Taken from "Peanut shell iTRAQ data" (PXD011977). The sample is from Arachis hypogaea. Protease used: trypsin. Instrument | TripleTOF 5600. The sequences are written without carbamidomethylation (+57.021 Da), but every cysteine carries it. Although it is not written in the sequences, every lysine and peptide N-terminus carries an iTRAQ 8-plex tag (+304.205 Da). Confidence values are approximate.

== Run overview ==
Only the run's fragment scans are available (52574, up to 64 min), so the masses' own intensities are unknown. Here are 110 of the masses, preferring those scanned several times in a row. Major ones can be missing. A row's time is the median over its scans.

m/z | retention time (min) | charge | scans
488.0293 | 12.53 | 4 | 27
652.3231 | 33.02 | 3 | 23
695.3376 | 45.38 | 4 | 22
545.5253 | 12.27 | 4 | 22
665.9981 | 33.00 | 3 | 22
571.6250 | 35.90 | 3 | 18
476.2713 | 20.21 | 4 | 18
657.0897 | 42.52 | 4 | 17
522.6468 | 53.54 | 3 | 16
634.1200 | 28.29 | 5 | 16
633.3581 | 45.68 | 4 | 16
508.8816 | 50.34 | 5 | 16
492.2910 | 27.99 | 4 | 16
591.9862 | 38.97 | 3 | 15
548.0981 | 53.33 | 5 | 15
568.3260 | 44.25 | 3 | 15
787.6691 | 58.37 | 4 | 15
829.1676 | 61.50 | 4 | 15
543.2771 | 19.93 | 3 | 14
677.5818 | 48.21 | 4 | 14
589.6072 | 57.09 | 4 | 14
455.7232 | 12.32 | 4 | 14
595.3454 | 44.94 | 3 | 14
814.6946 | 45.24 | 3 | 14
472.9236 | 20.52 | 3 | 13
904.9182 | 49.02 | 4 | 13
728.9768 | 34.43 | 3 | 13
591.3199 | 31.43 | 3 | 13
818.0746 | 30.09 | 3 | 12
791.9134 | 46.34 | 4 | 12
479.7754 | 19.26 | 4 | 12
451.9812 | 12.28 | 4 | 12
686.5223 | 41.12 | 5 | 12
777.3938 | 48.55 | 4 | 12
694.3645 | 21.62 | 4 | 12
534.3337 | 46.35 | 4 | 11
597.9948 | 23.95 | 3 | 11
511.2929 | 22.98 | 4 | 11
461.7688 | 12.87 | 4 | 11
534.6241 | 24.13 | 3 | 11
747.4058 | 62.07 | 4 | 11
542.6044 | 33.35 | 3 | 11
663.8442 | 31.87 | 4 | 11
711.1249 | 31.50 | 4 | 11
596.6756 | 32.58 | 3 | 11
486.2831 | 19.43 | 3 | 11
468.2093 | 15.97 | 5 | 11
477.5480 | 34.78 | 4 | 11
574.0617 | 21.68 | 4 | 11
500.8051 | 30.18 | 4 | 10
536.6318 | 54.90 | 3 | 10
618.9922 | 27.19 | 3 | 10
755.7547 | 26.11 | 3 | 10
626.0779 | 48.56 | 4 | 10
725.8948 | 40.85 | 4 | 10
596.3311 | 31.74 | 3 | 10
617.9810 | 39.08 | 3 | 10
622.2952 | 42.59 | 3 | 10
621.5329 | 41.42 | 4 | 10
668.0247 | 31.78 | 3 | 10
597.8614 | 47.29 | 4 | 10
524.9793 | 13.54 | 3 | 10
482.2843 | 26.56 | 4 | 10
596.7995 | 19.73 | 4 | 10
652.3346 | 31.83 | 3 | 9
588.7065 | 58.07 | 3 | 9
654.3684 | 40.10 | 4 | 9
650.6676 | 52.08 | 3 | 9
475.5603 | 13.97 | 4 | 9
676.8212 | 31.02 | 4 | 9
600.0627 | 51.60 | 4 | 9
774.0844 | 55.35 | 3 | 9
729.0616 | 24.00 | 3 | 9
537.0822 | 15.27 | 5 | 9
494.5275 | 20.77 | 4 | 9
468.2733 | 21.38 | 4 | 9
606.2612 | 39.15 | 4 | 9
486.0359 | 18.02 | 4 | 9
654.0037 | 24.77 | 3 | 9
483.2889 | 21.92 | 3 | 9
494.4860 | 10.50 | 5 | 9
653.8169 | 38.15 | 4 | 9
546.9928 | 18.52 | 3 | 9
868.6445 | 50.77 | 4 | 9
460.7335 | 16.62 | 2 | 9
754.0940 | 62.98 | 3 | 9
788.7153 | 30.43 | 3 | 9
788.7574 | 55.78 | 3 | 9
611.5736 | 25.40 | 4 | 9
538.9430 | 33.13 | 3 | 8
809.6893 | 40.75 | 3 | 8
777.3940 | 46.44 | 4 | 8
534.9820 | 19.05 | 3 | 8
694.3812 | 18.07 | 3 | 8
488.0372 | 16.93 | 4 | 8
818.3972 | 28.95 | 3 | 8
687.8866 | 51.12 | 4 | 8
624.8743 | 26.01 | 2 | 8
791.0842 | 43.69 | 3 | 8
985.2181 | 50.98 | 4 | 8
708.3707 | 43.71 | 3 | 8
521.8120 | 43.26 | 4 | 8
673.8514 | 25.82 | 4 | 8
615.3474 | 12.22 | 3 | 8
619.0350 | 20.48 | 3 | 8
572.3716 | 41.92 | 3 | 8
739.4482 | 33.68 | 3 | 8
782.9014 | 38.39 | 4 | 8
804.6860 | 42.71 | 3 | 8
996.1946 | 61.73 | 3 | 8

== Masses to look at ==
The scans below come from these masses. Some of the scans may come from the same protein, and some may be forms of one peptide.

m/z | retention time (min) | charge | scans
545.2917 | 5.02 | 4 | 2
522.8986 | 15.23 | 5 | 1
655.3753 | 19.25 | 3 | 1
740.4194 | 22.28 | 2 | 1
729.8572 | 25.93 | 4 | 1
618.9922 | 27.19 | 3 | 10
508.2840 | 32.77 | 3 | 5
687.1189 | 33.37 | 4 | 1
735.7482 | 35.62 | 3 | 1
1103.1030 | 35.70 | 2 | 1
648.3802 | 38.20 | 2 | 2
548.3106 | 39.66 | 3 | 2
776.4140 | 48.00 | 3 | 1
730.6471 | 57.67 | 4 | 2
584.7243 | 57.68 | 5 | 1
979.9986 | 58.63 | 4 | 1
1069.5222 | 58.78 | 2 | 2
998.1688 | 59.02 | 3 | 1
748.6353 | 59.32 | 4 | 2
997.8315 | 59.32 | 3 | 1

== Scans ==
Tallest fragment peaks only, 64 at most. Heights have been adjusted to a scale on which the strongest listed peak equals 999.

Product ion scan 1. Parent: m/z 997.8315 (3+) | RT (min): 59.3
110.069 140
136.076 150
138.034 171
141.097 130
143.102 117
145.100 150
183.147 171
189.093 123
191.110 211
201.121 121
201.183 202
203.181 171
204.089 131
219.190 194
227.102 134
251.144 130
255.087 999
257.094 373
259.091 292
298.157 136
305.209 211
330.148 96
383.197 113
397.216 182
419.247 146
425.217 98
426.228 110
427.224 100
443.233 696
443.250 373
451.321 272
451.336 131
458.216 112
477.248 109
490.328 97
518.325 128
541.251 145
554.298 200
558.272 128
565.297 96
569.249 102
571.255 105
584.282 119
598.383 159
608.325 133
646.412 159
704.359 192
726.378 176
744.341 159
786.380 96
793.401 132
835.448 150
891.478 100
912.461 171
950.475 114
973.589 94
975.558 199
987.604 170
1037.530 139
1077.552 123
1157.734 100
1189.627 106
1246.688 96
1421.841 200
Hits:
1) STDNLNSFASQLVSVVLADATPAGGPR (60%)
2) another sequence or form (40%)
Identified fragments:
y6	554.30
b3	608.33
b4-H2O	704.36
y8	726.38
b5	835.45
y10	912.46

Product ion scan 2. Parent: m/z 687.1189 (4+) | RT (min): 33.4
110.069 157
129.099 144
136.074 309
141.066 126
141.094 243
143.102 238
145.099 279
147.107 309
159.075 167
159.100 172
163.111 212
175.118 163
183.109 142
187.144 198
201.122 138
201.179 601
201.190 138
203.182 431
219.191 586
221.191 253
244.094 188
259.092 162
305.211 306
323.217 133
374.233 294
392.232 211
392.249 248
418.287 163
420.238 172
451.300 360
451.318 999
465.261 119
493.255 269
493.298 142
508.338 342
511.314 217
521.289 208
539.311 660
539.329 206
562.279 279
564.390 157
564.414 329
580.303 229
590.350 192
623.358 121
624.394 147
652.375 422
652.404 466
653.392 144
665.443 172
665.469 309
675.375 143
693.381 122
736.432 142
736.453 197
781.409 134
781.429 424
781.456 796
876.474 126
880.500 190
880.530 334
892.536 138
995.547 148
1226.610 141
Hits:
1) SFIEVNEEGTEAAAASAVTIK (99%)
Identified fragments:
intact tag	305.21
b1	392.25
y5++	418.29
y1	451.32
a2	511.31
b2	539.31
y2	564.41
a3	624.39
b3	652.40
y3	665.44
b4	781.43
y15++	876.47
b5	880.50

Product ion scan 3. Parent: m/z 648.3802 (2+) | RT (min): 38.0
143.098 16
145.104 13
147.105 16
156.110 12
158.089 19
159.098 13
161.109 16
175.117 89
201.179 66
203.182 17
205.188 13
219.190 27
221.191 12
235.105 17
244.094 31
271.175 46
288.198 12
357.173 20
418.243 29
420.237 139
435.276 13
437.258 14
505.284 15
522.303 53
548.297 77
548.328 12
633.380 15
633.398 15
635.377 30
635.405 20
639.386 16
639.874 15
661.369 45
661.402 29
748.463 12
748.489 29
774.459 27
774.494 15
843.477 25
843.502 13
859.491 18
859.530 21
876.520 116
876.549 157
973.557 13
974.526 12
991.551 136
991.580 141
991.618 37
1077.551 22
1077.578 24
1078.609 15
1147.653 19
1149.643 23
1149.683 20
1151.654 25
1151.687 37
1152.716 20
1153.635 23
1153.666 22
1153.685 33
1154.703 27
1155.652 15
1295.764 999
Hits:
1) DQILSFLR (95%)
Identified fragments:
y1-NH3	158.09
y1	175.12
y2-NH3	271.18
y2	288.20
y3-NH3	418.24
b1	420.24
y3	435.28
y4-NH3	505.28
y4	522.30
b2	548.30
a3	633.38
y5	635.38
precursor-H2O++	639.39
precursor-NH3++	639.87
b3	661.37
y6	748.46
b4	774.46
b5-H2O	843.48
y7-NH3	859.49
y7	876.52
b6-NH3	991.55

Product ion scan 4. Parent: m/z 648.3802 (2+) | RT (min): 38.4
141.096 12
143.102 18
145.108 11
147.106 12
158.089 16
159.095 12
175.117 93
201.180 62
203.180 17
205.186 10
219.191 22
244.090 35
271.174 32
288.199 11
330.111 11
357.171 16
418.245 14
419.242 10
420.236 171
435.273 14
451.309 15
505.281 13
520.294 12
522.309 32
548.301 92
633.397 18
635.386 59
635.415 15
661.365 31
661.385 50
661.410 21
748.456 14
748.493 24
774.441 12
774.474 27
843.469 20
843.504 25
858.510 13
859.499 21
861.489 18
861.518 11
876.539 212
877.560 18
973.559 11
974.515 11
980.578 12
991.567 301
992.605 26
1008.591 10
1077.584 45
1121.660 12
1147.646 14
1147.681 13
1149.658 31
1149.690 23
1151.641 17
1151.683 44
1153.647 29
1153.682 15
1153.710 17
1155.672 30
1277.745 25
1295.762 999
Same precursor as scan 3 and at about the same time. The peaks in common include that scan's b3, b4, y1, y2, y3, y4, y5 and y7.
Hits:
1) DQILSFLR (95%)
Identified fragments:
y1-NH3	158.09
y1	175.12
y2-NH3	271.17
y2	288.20
y3-NH3	418.25
b1	420.24
y3	435.27
y4-NH3	505.28
a2	520.29
y4	522.31
b2	548.30
a3	633.40
y5	635.39
b3	661.39
b4	774.47
b5-H2O	843.50
y7-H2O	858.51
y7-NH3	859.50
b5	861.49
y7	876.54
b7	1121.66
precursor	1295.76

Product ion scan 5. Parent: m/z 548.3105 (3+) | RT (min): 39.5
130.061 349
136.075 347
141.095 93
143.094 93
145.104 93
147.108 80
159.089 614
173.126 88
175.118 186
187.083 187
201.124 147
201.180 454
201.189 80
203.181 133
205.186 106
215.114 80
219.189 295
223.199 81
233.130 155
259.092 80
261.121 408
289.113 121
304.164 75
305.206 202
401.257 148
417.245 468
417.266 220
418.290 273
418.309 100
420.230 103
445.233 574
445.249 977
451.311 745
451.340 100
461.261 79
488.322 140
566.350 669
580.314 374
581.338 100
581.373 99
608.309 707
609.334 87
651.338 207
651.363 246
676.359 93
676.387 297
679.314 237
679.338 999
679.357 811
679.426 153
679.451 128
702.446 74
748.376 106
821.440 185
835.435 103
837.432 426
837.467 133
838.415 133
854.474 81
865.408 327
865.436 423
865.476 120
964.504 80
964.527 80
Hits: no reliable match

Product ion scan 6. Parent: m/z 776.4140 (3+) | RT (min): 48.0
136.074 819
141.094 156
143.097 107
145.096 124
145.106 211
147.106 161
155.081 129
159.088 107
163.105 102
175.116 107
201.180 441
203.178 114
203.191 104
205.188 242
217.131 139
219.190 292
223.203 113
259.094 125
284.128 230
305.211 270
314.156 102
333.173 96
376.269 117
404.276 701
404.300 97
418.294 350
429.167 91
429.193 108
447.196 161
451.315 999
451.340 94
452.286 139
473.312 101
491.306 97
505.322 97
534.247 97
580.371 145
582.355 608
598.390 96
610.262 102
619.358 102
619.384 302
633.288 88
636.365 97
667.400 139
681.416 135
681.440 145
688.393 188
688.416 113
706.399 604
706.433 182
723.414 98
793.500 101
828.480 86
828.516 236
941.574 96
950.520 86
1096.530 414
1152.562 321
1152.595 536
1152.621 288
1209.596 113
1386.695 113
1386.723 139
Hits:
1) VSQSPFSDYALFVMK (99%)
Identified fragments:
imm(Y)	136.07
intact tag	305.21
b1	404.28
y1	451.32
b2	491.31
y2	582.36
b3	619.36
y3	681.42
b4-H2O	688.39
b4	706.40
y4	828.48
y5	941.57
b6	950.52
b8	1152.60
b10	1386.70

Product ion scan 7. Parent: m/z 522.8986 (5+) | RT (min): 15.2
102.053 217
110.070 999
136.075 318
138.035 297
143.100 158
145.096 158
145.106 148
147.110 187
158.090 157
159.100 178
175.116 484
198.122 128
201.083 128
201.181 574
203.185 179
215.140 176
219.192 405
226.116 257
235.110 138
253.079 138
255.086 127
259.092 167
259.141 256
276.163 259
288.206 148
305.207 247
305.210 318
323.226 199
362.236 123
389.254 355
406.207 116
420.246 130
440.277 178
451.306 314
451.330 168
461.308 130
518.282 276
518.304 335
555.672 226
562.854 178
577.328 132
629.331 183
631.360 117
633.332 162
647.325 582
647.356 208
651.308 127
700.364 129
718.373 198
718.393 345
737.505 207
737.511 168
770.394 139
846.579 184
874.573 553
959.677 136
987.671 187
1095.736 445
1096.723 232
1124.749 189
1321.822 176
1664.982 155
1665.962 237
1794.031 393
Hits:
1) KHIHPQLSDEVAEELTR (99%)
Identified fragments:
imm(H)	110.07
y1-NH3	158.09
y1	175.12
y2-NH3	259.14
y2	276.16
y3	389.25
b9+++	555.67
b4++	562.85
y5-H2O	629.33
y5	647.33
y6-H2O	700.36
y6	718.37
b1	737.51
a2	846.58
b2	874.57
a3	959.68
b3	987.67
b9	1664.98
b10	1794.03

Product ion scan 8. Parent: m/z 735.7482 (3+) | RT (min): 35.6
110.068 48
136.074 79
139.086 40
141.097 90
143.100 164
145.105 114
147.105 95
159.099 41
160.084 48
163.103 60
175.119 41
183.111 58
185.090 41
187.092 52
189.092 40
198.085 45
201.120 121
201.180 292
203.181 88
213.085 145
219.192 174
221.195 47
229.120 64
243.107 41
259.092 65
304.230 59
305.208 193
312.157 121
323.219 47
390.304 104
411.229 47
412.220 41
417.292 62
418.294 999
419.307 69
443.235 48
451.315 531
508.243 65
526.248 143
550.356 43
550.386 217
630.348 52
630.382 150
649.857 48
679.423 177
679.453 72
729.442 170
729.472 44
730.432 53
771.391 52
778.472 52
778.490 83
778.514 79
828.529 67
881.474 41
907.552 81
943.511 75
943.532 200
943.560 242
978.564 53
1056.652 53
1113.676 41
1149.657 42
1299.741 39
Hits:
1) IPDVVDLGNAEVEVK (99%)
Identified fragments:
int(PD-CO)	185.09
int(PD)	213.09
int(GNA)	243.11
intact tag	305.21
a1	390.30
b1	418.29
y1	451.32
int(PDVVD)	526.25
y2	550.39
b3	630.38
y3	679.42
b4	729.44
y4	778.49
b5	828.53
y5	907.55
b6	943.53
y6	978.56
y8	1149.66

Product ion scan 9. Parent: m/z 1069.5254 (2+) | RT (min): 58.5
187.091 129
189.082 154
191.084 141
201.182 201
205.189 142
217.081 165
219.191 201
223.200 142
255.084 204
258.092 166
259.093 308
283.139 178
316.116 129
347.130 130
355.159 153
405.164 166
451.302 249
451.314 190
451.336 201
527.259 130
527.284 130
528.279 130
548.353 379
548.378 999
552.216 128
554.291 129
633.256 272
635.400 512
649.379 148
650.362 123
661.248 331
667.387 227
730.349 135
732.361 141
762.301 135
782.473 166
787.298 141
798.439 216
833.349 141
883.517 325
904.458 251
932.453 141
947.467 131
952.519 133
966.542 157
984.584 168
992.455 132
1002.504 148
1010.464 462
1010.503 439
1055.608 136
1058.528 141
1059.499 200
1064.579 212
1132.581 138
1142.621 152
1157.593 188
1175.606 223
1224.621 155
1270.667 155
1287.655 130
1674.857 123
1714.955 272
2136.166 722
Hits: no confident match

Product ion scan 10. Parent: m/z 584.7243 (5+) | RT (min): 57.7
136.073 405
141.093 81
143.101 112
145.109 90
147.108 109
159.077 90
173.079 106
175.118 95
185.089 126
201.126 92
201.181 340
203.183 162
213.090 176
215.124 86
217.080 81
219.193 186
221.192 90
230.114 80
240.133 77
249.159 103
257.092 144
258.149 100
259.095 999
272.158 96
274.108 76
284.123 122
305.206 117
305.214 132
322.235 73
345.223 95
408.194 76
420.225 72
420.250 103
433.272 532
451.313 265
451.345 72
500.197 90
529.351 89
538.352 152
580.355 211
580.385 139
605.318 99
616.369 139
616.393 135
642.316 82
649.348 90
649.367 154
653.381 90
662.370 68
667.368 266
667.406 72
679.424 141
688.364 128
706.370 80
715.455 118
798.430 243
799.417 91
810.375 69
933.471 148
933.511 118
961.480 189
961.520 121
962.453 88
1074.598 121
Hits:
1) QFSMYLLLPDATDGLSALVEK (90%)
Identified fragments:
imm(Y)	136.07
int(LSA)	272.16
int(PDA)	284.12
int(MYL)	408.19
b1	433.27
y1	451.31
int(PDATD)	500.20
y2	580.36
b3-H2O	649.37
b3	667.37
y3	679.42
a5	933.47
b5	961.48

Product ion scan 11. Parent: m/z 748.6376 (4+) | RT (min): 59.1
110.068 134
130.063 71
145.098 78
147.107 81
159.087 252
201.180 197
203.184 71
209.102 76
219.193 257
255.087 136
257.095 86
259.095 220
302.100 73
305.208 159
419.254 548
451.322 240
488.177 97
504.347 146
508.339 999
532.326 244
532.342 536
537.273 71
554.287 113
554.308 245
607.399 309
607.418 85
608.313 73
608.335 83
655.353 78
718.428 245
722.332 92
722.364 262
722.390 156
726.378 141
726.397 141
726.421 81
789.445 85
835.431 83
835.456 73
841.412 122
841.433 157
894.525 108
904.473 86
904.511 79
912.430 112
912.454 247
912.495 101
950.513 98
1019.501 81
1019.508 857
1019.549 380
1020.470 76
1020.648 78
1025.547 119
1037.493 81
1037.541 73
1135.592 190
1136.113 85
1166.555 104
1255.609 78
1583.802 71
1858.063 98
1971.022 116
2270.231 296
Hits:
1) STDNLNSFASQLVSVVLADATPAGGPR (90%)
Identified fragments:
y6-NH3	537.27
y12-NH3++	554.29
y6	554.31
b3	608.31
y7	655.35
b4	722.36
y8	726.40
b5	835.46
y9	841.41
y10	912.45
b7-NH3	1019.50
y11	1025.55
y23++	1135.59
b8-NH3	1166.56
y23	2270.23

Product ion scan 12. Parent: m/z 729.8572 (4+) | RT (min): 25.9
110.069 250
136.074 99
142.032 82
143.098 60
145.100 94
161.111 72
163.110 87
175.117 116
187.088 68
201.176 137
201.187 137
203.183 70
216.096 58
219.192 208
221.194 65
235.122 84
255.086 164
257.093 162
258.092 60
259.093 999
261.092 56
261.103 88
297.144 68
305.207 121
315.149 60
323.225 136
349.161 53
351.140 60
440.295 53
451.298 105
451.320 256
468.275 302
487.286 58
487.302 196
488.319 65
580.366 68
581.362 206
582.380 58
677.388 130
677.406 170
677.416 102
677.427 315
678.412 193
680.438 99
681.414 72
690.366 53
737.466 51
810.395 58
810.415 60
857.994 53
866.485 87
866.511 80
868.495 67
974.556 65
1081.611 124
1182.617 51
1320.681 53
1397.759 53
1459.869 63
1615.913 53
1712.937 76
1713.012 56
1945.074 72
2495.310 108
Hits: no confident match

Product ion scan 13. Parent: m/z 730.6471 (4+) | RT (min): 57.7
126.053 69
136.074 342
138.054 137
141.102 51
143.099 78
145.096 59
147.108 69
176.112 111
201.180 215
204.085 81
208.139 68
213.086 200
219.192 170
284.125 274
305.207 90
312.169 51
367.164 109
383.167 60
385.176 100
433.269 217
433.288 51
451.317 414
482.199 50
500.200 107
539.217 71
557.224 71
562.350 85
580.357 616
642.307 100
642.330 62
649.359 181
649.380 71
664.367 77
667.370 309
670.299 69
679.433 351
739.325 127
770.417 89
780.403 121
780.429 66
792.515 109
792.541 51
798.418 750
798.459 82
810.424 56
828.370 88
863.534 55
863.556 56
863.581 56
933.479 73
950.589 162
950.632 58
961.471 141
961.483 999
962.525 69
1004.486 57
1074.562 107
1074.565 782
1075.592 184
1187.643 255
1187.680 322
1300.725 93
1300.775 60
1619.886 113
Same neutral mass as scan 10, at another charge and at about the same time. The peaks in common include that scan's b1, b3, b5, y1, y2 and y3.
Hits:
1) QFSMYLLLPDATDGLSALVEK (99%)
Identified fragments:
imm(Y)	136.07
int(PD)	213.09
int(PDA)	284.13
b1	433.27
y1	451.32
int(PDATD)	500.20
int(PDATDG)	557.22
y2-H2O	562.35
y2	580.36
b3-H2O	649.36
b3	667.37
y3	679.43
a4	770.42
b4-H2O	780.40
y4	792.52
b4	798.42
y5	863.56
a5	933.48
y6	950.59
b5	961.47
b6	1074.56
b7	1187.64
b8	1300.73
y13	1619.89

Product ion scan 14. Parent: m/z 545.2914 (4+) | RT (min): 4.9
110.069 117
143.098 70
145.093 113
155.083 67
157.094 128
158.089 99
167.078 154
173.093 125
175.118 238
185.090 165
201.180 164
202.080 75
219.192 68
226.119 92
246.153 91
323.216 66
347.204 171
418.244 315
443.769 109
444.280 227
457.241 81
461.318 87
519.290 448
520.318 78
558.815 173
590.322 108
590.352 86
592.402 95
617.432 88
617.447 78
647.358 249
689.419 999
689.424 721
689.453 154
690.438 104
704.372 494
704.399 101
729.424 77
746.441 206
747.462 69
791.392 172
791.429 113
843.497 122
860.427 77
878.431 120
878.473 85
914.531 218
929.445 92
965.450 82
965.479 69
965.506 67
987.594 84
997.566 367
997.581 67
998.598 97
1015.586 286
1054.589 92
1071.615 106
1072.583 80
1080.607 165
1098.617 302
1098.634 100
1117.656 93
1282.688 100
Hits:
1) RLN[Deamidated]GPATTPSSSGGATATAR (95%)
Identified fragments:
int(GP)	155.08
int(AT)	173.09
y1	175.12
int(PS)	185.09
int(SGG)	202.08
int(GPA)	226.12
y2	246.15
y3	347.20
y4	418.24
b1	461.32
y5	519.29
b8++	558.82
y6	590.32
y7	647.36
b3	689.42
y8	704.37
b4-NH3	729.42
b4	746.44
y9	791.39
b5	843.50
y10-H2O	860.43
y10	878.43
b6	914.53
y11	965.48
b7-H2O	997.57
b7	1015.59
b8-H2O	1098.62
b10-H2O	1282.69

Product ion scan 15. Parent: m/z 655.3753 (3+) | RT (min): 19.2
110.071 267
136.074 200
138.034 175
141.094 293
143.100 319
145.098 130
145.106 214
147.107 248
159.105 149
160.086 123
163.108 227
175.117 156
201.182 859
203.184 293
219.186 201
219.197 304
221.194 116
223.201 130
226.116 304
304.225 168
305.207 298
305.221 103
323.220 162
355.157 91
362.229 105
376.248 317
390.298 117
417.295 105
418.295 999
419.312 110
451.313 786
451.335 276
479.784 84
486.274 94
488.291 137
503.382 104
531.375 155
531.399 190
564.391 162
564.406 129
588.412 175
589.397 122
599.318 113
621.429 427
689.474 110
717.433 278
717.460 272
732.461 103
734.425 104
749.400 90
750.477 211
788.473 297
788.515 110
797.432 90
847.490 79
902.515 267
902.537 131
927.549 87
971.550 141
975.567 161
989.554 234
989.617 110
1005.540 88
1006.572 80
Hits:
1) LLGEANSPQEGLK (99%)
Identified fragments:
int(PQE)	355.16
a1	390.30
b1	418.30
y1	451.31
y6-NH3++	479.78
y6++	488.29
a2	503.38
b2	531.38
y2	564.41
b3	588.41
y3	621.43
b4	717.43
y4-H2O	732.46
y4	750.48
b5	788.47
b6	902.52
b7-H2O	971.55
y6	975.57
b7	989.55

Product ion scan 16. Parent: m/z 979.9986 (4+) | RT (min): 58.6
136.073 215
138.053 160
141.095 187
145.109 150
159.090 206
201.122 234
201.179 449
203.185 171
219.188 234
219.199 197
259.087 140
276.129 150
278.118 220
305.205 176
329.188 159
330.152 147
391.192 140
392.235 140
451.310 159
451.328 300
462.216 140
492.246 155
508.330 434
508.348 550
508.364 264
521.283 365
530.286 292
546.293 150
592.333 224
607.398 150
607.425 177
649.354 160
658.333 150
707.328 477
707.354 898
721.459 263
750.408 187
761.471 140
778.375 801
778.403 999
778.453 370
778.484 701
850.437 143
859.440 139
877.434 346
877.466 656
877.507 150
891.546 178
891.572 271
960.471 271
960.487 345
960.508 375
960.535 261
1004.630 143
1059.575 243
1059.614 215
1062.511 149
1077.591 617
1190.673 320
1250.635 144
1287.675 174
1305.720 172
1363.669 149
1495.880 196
Hits:
1) SEADAVTVLDGNQEGAFQWVTINYLLGNVGK (99%)
Identified fragments:
imm(W)	159.09
y1	451.31
int(FQW)	462.22
int(TINY)	492.25
y2	508.35
b2	521.28
b3	592.33
y3	607.40
b4	707.35
y4	721.46
b5	778.38
y5	778.48
b6-H2O	859.44
b6	877.47
y6	891.55
b7-H2O	960.49
y7	1004.63
b8-H2O	1059.58
b8	1077.59
b9	1190.67
b10-H2O	1287.68
y11	1495.88

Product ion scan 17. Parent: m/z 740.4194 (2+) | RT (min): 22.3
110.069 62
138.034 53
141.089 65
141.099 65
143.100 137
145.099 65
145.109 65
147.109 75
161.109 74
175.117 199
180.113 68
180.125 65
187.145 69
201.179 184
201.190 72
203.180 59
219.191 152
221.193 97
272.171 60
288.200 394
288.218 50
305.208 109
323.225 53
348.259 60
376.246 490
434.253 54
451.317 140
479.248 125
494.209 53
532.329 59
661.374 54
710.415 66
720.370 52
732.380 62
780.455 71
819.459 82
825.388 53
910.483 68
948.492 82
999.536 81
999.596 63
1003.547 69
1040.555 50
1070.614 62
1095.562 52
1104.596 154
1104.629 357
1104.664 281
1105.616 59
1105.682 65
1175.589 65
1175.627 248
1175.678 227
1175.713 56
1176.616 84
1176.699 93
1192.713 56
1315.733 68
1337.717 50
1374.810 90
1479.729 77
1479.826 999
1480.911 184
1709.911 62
Hits:
1) GSIQEEFLPR (90%)
Identified fragments:
y1	175.12
y2	272.17
y4	532.33
y5	661.37
b5	819.46
b6	948.49
b7	1095.56

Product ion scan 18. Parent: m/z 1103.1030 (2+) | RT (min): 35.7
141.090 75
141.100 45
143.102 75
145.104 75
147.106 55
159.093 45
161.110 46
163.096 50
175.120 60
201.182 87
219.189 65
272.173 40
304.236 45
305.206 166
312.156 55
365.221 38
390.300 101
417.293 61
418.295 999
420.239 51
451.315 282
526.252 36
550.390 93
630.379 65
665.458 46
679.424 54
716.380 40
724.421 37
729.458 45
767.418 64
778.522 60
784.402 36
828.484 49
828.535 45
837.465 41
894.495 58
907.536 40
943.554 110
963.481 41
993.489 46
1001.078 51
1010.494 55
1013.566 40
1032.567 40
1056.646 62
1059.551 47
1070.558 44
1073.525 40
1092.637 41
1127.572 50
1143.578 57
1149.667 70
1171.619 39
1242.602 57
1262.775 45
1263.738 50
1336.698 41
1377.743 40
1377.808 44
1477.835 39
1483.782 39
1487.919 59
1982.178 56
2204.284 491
Same neutral mass as scan 8, at another charge and at about the same time. The peaks in common include that scan's b1, b3, b4, y1, y2, y3 and y5.
Hits:
1) IPDVVDLGNAEVEVK (99%)
Identified fragments:
int(PDV)	312.16
a1	390.30
b1	418.30
y1	451.32
int(PDVVD)	526.25
y2	550.39
b3	630.38
y3	679.42
b4	729.46
y13-NH3++	837.47
y14++	894.50
y5	907.54
b6	943.55
y7	1092.64
y10	1377.74

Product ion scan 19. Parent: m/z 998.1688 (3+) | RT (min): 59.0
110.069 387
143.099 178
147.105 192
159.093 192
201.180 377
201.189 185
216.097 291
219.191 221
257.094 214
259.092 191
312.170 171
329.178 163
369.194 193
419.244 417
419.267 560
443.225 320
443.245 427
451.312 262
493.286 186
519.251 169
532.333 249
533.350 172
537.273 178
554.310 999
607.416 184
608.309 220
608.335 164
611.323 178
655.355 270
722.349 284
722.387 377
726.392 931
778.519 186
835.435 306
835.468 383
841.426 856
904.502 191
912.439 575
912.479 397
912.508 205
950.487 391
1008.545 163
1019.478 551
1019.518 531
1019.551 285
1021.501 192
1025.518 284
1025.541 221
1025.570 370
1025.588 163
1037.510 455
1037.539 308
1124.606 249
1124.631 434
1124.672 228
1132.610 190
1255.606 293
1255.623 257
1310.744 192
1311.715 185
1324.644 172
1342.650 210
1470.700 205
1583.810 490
Hits:
1) STDDLNSFASQLVSVVLADATPAGGPR (99%)
Identified fragments:
y3-NH3	312.17
y4-NH3	369.19
b2	493.29
y6-NH3	537.27
y6	554.31
b3	608.31
y7	655.36
y8	726.39
y9	841.43
y10	912.44
b6	950.49
b7-H2O	1019.48
y11	1025.54
b7	1037.51
y12	1124.61
b9	1255.61
b10-H2O	1324.64
b10	1342.65
b11	1470.70
b12	1583.81

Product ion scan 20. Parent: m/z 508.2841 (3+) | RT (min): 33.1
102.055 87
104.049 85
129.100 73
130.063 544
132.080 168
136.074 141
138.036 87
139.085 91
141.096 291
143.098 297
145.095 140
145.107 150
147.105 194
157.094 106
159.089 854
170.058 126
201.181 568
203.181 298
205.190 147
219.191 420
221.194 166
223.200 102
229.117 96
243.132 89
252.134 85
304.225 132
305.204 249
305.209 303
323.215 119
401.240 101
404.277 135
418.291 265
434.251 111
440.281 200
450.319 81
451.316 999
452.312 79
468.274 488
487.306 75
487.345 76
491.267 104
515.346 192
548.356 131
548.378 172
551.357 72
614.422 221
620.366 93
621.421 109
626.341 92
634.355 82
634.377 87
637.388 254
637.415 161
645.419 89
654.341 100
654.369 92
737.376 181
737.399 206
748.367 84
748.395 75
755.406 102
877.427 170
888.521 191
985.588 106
Hits: none found

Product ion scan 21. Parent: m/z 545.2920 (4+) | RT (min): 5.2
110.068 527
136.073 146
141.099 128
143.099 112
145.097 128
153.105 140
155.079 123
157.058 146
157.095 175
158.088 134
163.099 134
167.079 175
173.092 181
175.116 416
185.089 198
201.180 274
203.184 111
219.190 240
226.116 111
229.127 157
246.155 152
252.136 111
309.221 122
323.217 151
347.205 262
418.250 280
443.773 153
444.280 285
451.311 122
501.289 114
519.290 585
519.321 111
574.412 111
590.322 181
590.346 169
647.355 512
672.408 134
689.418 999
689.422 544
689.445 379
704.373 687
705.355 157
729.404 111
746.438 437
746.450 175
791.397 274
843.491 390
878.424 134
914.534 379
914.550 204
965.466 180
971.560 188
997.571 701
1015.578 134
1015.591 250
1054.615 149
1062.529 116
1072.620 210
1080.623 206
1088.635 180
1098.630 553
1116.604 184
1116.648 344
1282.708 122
The same precursor as scan 14 and at about the same time. The peaks in common include that scan's y3, y5, y6, y7, y8, y9, y10 and y11.
Hits:
1) RLN[Deamidated]GPATTPSSSGGATATAR (95%)
Identified fragments:
int(AT-CO)	145.10
int(AT)	173.09
y1	175.12
int(GPA)	226.12
y2-NH3	229.13
y2	246.16
y3	347.21
y5	519.29
y6	590.32
y7	647.36
b3-NH3	672.41
b3	689.42
y8	704.37
b4	746.45
y9	791.40
b5	843.49
y10	878.42
b6	914.53
y11	965.47
b7-H2O	997.57
b7	1015.58
y12	1062.53
a8	1088.64
b8-H2O	1098.63
b8	1116.65
b10-H2O	1282.71

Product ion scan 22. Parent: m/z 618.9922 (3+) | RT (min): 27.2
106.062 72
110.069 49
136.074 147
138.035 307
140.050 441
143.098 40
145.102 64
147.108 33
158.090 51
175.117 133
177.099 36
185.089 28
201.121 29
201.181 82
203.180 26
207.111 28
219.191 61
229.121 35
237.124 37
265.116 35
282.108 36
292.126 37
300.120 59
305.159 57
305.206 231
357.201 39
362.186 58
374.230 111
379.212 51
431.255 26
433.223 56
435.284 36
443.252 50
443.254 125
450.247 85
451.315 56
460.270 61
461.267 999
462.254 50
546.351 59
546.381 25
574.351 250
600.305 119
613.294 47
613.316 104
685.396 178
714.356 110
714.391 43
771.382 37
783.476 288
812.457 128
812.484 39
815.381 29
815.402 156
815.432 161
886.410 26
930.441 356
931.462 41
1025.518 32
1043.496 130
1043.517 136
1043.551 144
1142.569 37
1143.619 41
Hits: unidentified

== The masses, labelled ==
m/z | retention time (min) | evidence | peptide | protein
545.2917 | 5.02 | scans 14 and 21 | RLN[Deamidated]GPATTPSSSGGATATAR | ELYS-like domain-containing protein (A0A444WUK4)
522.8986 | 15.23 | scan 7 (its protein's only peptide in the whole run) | KHIHPQLSDEVAEELTR | DNA replication licensing factor MCM4 (A0A445E2W4) (rests on one peptide)
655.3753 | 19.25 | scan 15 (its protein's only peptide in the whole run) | LLGEANSPQEGLK | Uncharacterized protein (A0A444YGL9) (rests on one peptide)
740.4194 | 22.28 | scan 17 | GSIQEEFLPR | ELYS-like domain-containing protein (A0A444WUK4)
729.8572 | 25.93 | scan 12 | no label | -
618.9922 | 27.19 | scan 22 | no label | -
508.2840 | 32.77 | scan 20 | no label | -
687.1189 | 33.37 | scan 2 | SFIEVNEEGTEAAAASAVTIK | a variant or close relative of Serpin domain-containing protein (A0A445BS04)
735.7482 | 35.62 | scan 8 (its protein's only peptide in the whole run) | IPDVVDLGNAEVEVK | Enhancer of mRNA-decapping protein 4 WD40 repeat region domain-containing protein (A0A445ANH3) (rests on one peptide)
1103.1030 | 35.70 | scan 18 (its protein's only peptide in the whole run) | IPDVVDLGNAEVEVK | Enhancer of mRNA-decapping protein 4 WD40 repeat region domain-containing protein (A0A445ANH3) (rests on one peptide)
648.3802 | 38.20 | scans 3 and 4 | DQILSFLR | Serpin domain-containing protein (A0A445BS04)
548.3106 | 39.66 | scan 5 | no label | -
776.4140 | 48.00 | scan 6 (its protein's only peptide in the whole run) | VSQSPFSDYALFVMK | Uncharacterized protein (A0A445CR69) (rests on one peptide)
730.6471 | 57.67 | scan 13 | QFSMYLLLPDATDGLSALVEK | Serpin domain-containing protein (A0A445BS04)
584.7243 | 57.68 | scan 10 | QFSMYLLLPDATDGLSALVEK | Serpin domain-containing protein (A0A445BS04)
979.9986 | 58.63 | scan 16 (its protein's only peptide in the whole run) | SEADAVTVLDGNQEGAFQWVTINYLLGNVGK | Apyrase (A0A444YRM8) (rests on one peptide)
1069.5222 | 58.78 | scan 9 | no label | -
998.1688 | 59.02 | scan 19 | STDDLNSFASQLVSVVLADATPAGGPR | Serpin domain-containing protein (A0A445BS04) (or a close relative)
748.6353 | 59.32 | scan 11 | STDNLNSFASQLVSVVLADATPAGGPR | Serpin domain-containing protein (A0A445BS04)
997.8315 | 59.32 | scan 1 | STDNLNSFASQLVSVVLADATPAGGPR (uncertain) | Serpin domain-containing protein (A0A445BS04), if the peptide is right

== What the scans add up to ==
- Scans 2, 3, 4, 10, 11, 13 and 19: 5 peptides of Serpin domain-containing protein (Ahy_A08g037862, A0A445BS04) or of its close relatives. Scan 1 may belong here too.
- Scans 14, 17 and 21: 2 peptides of ELYS-like domain-containing protein (Ahy_Scaffold1g107096, A0A444WUK4). These scans cover residues 4-23 and 652-661 of its 966 residues.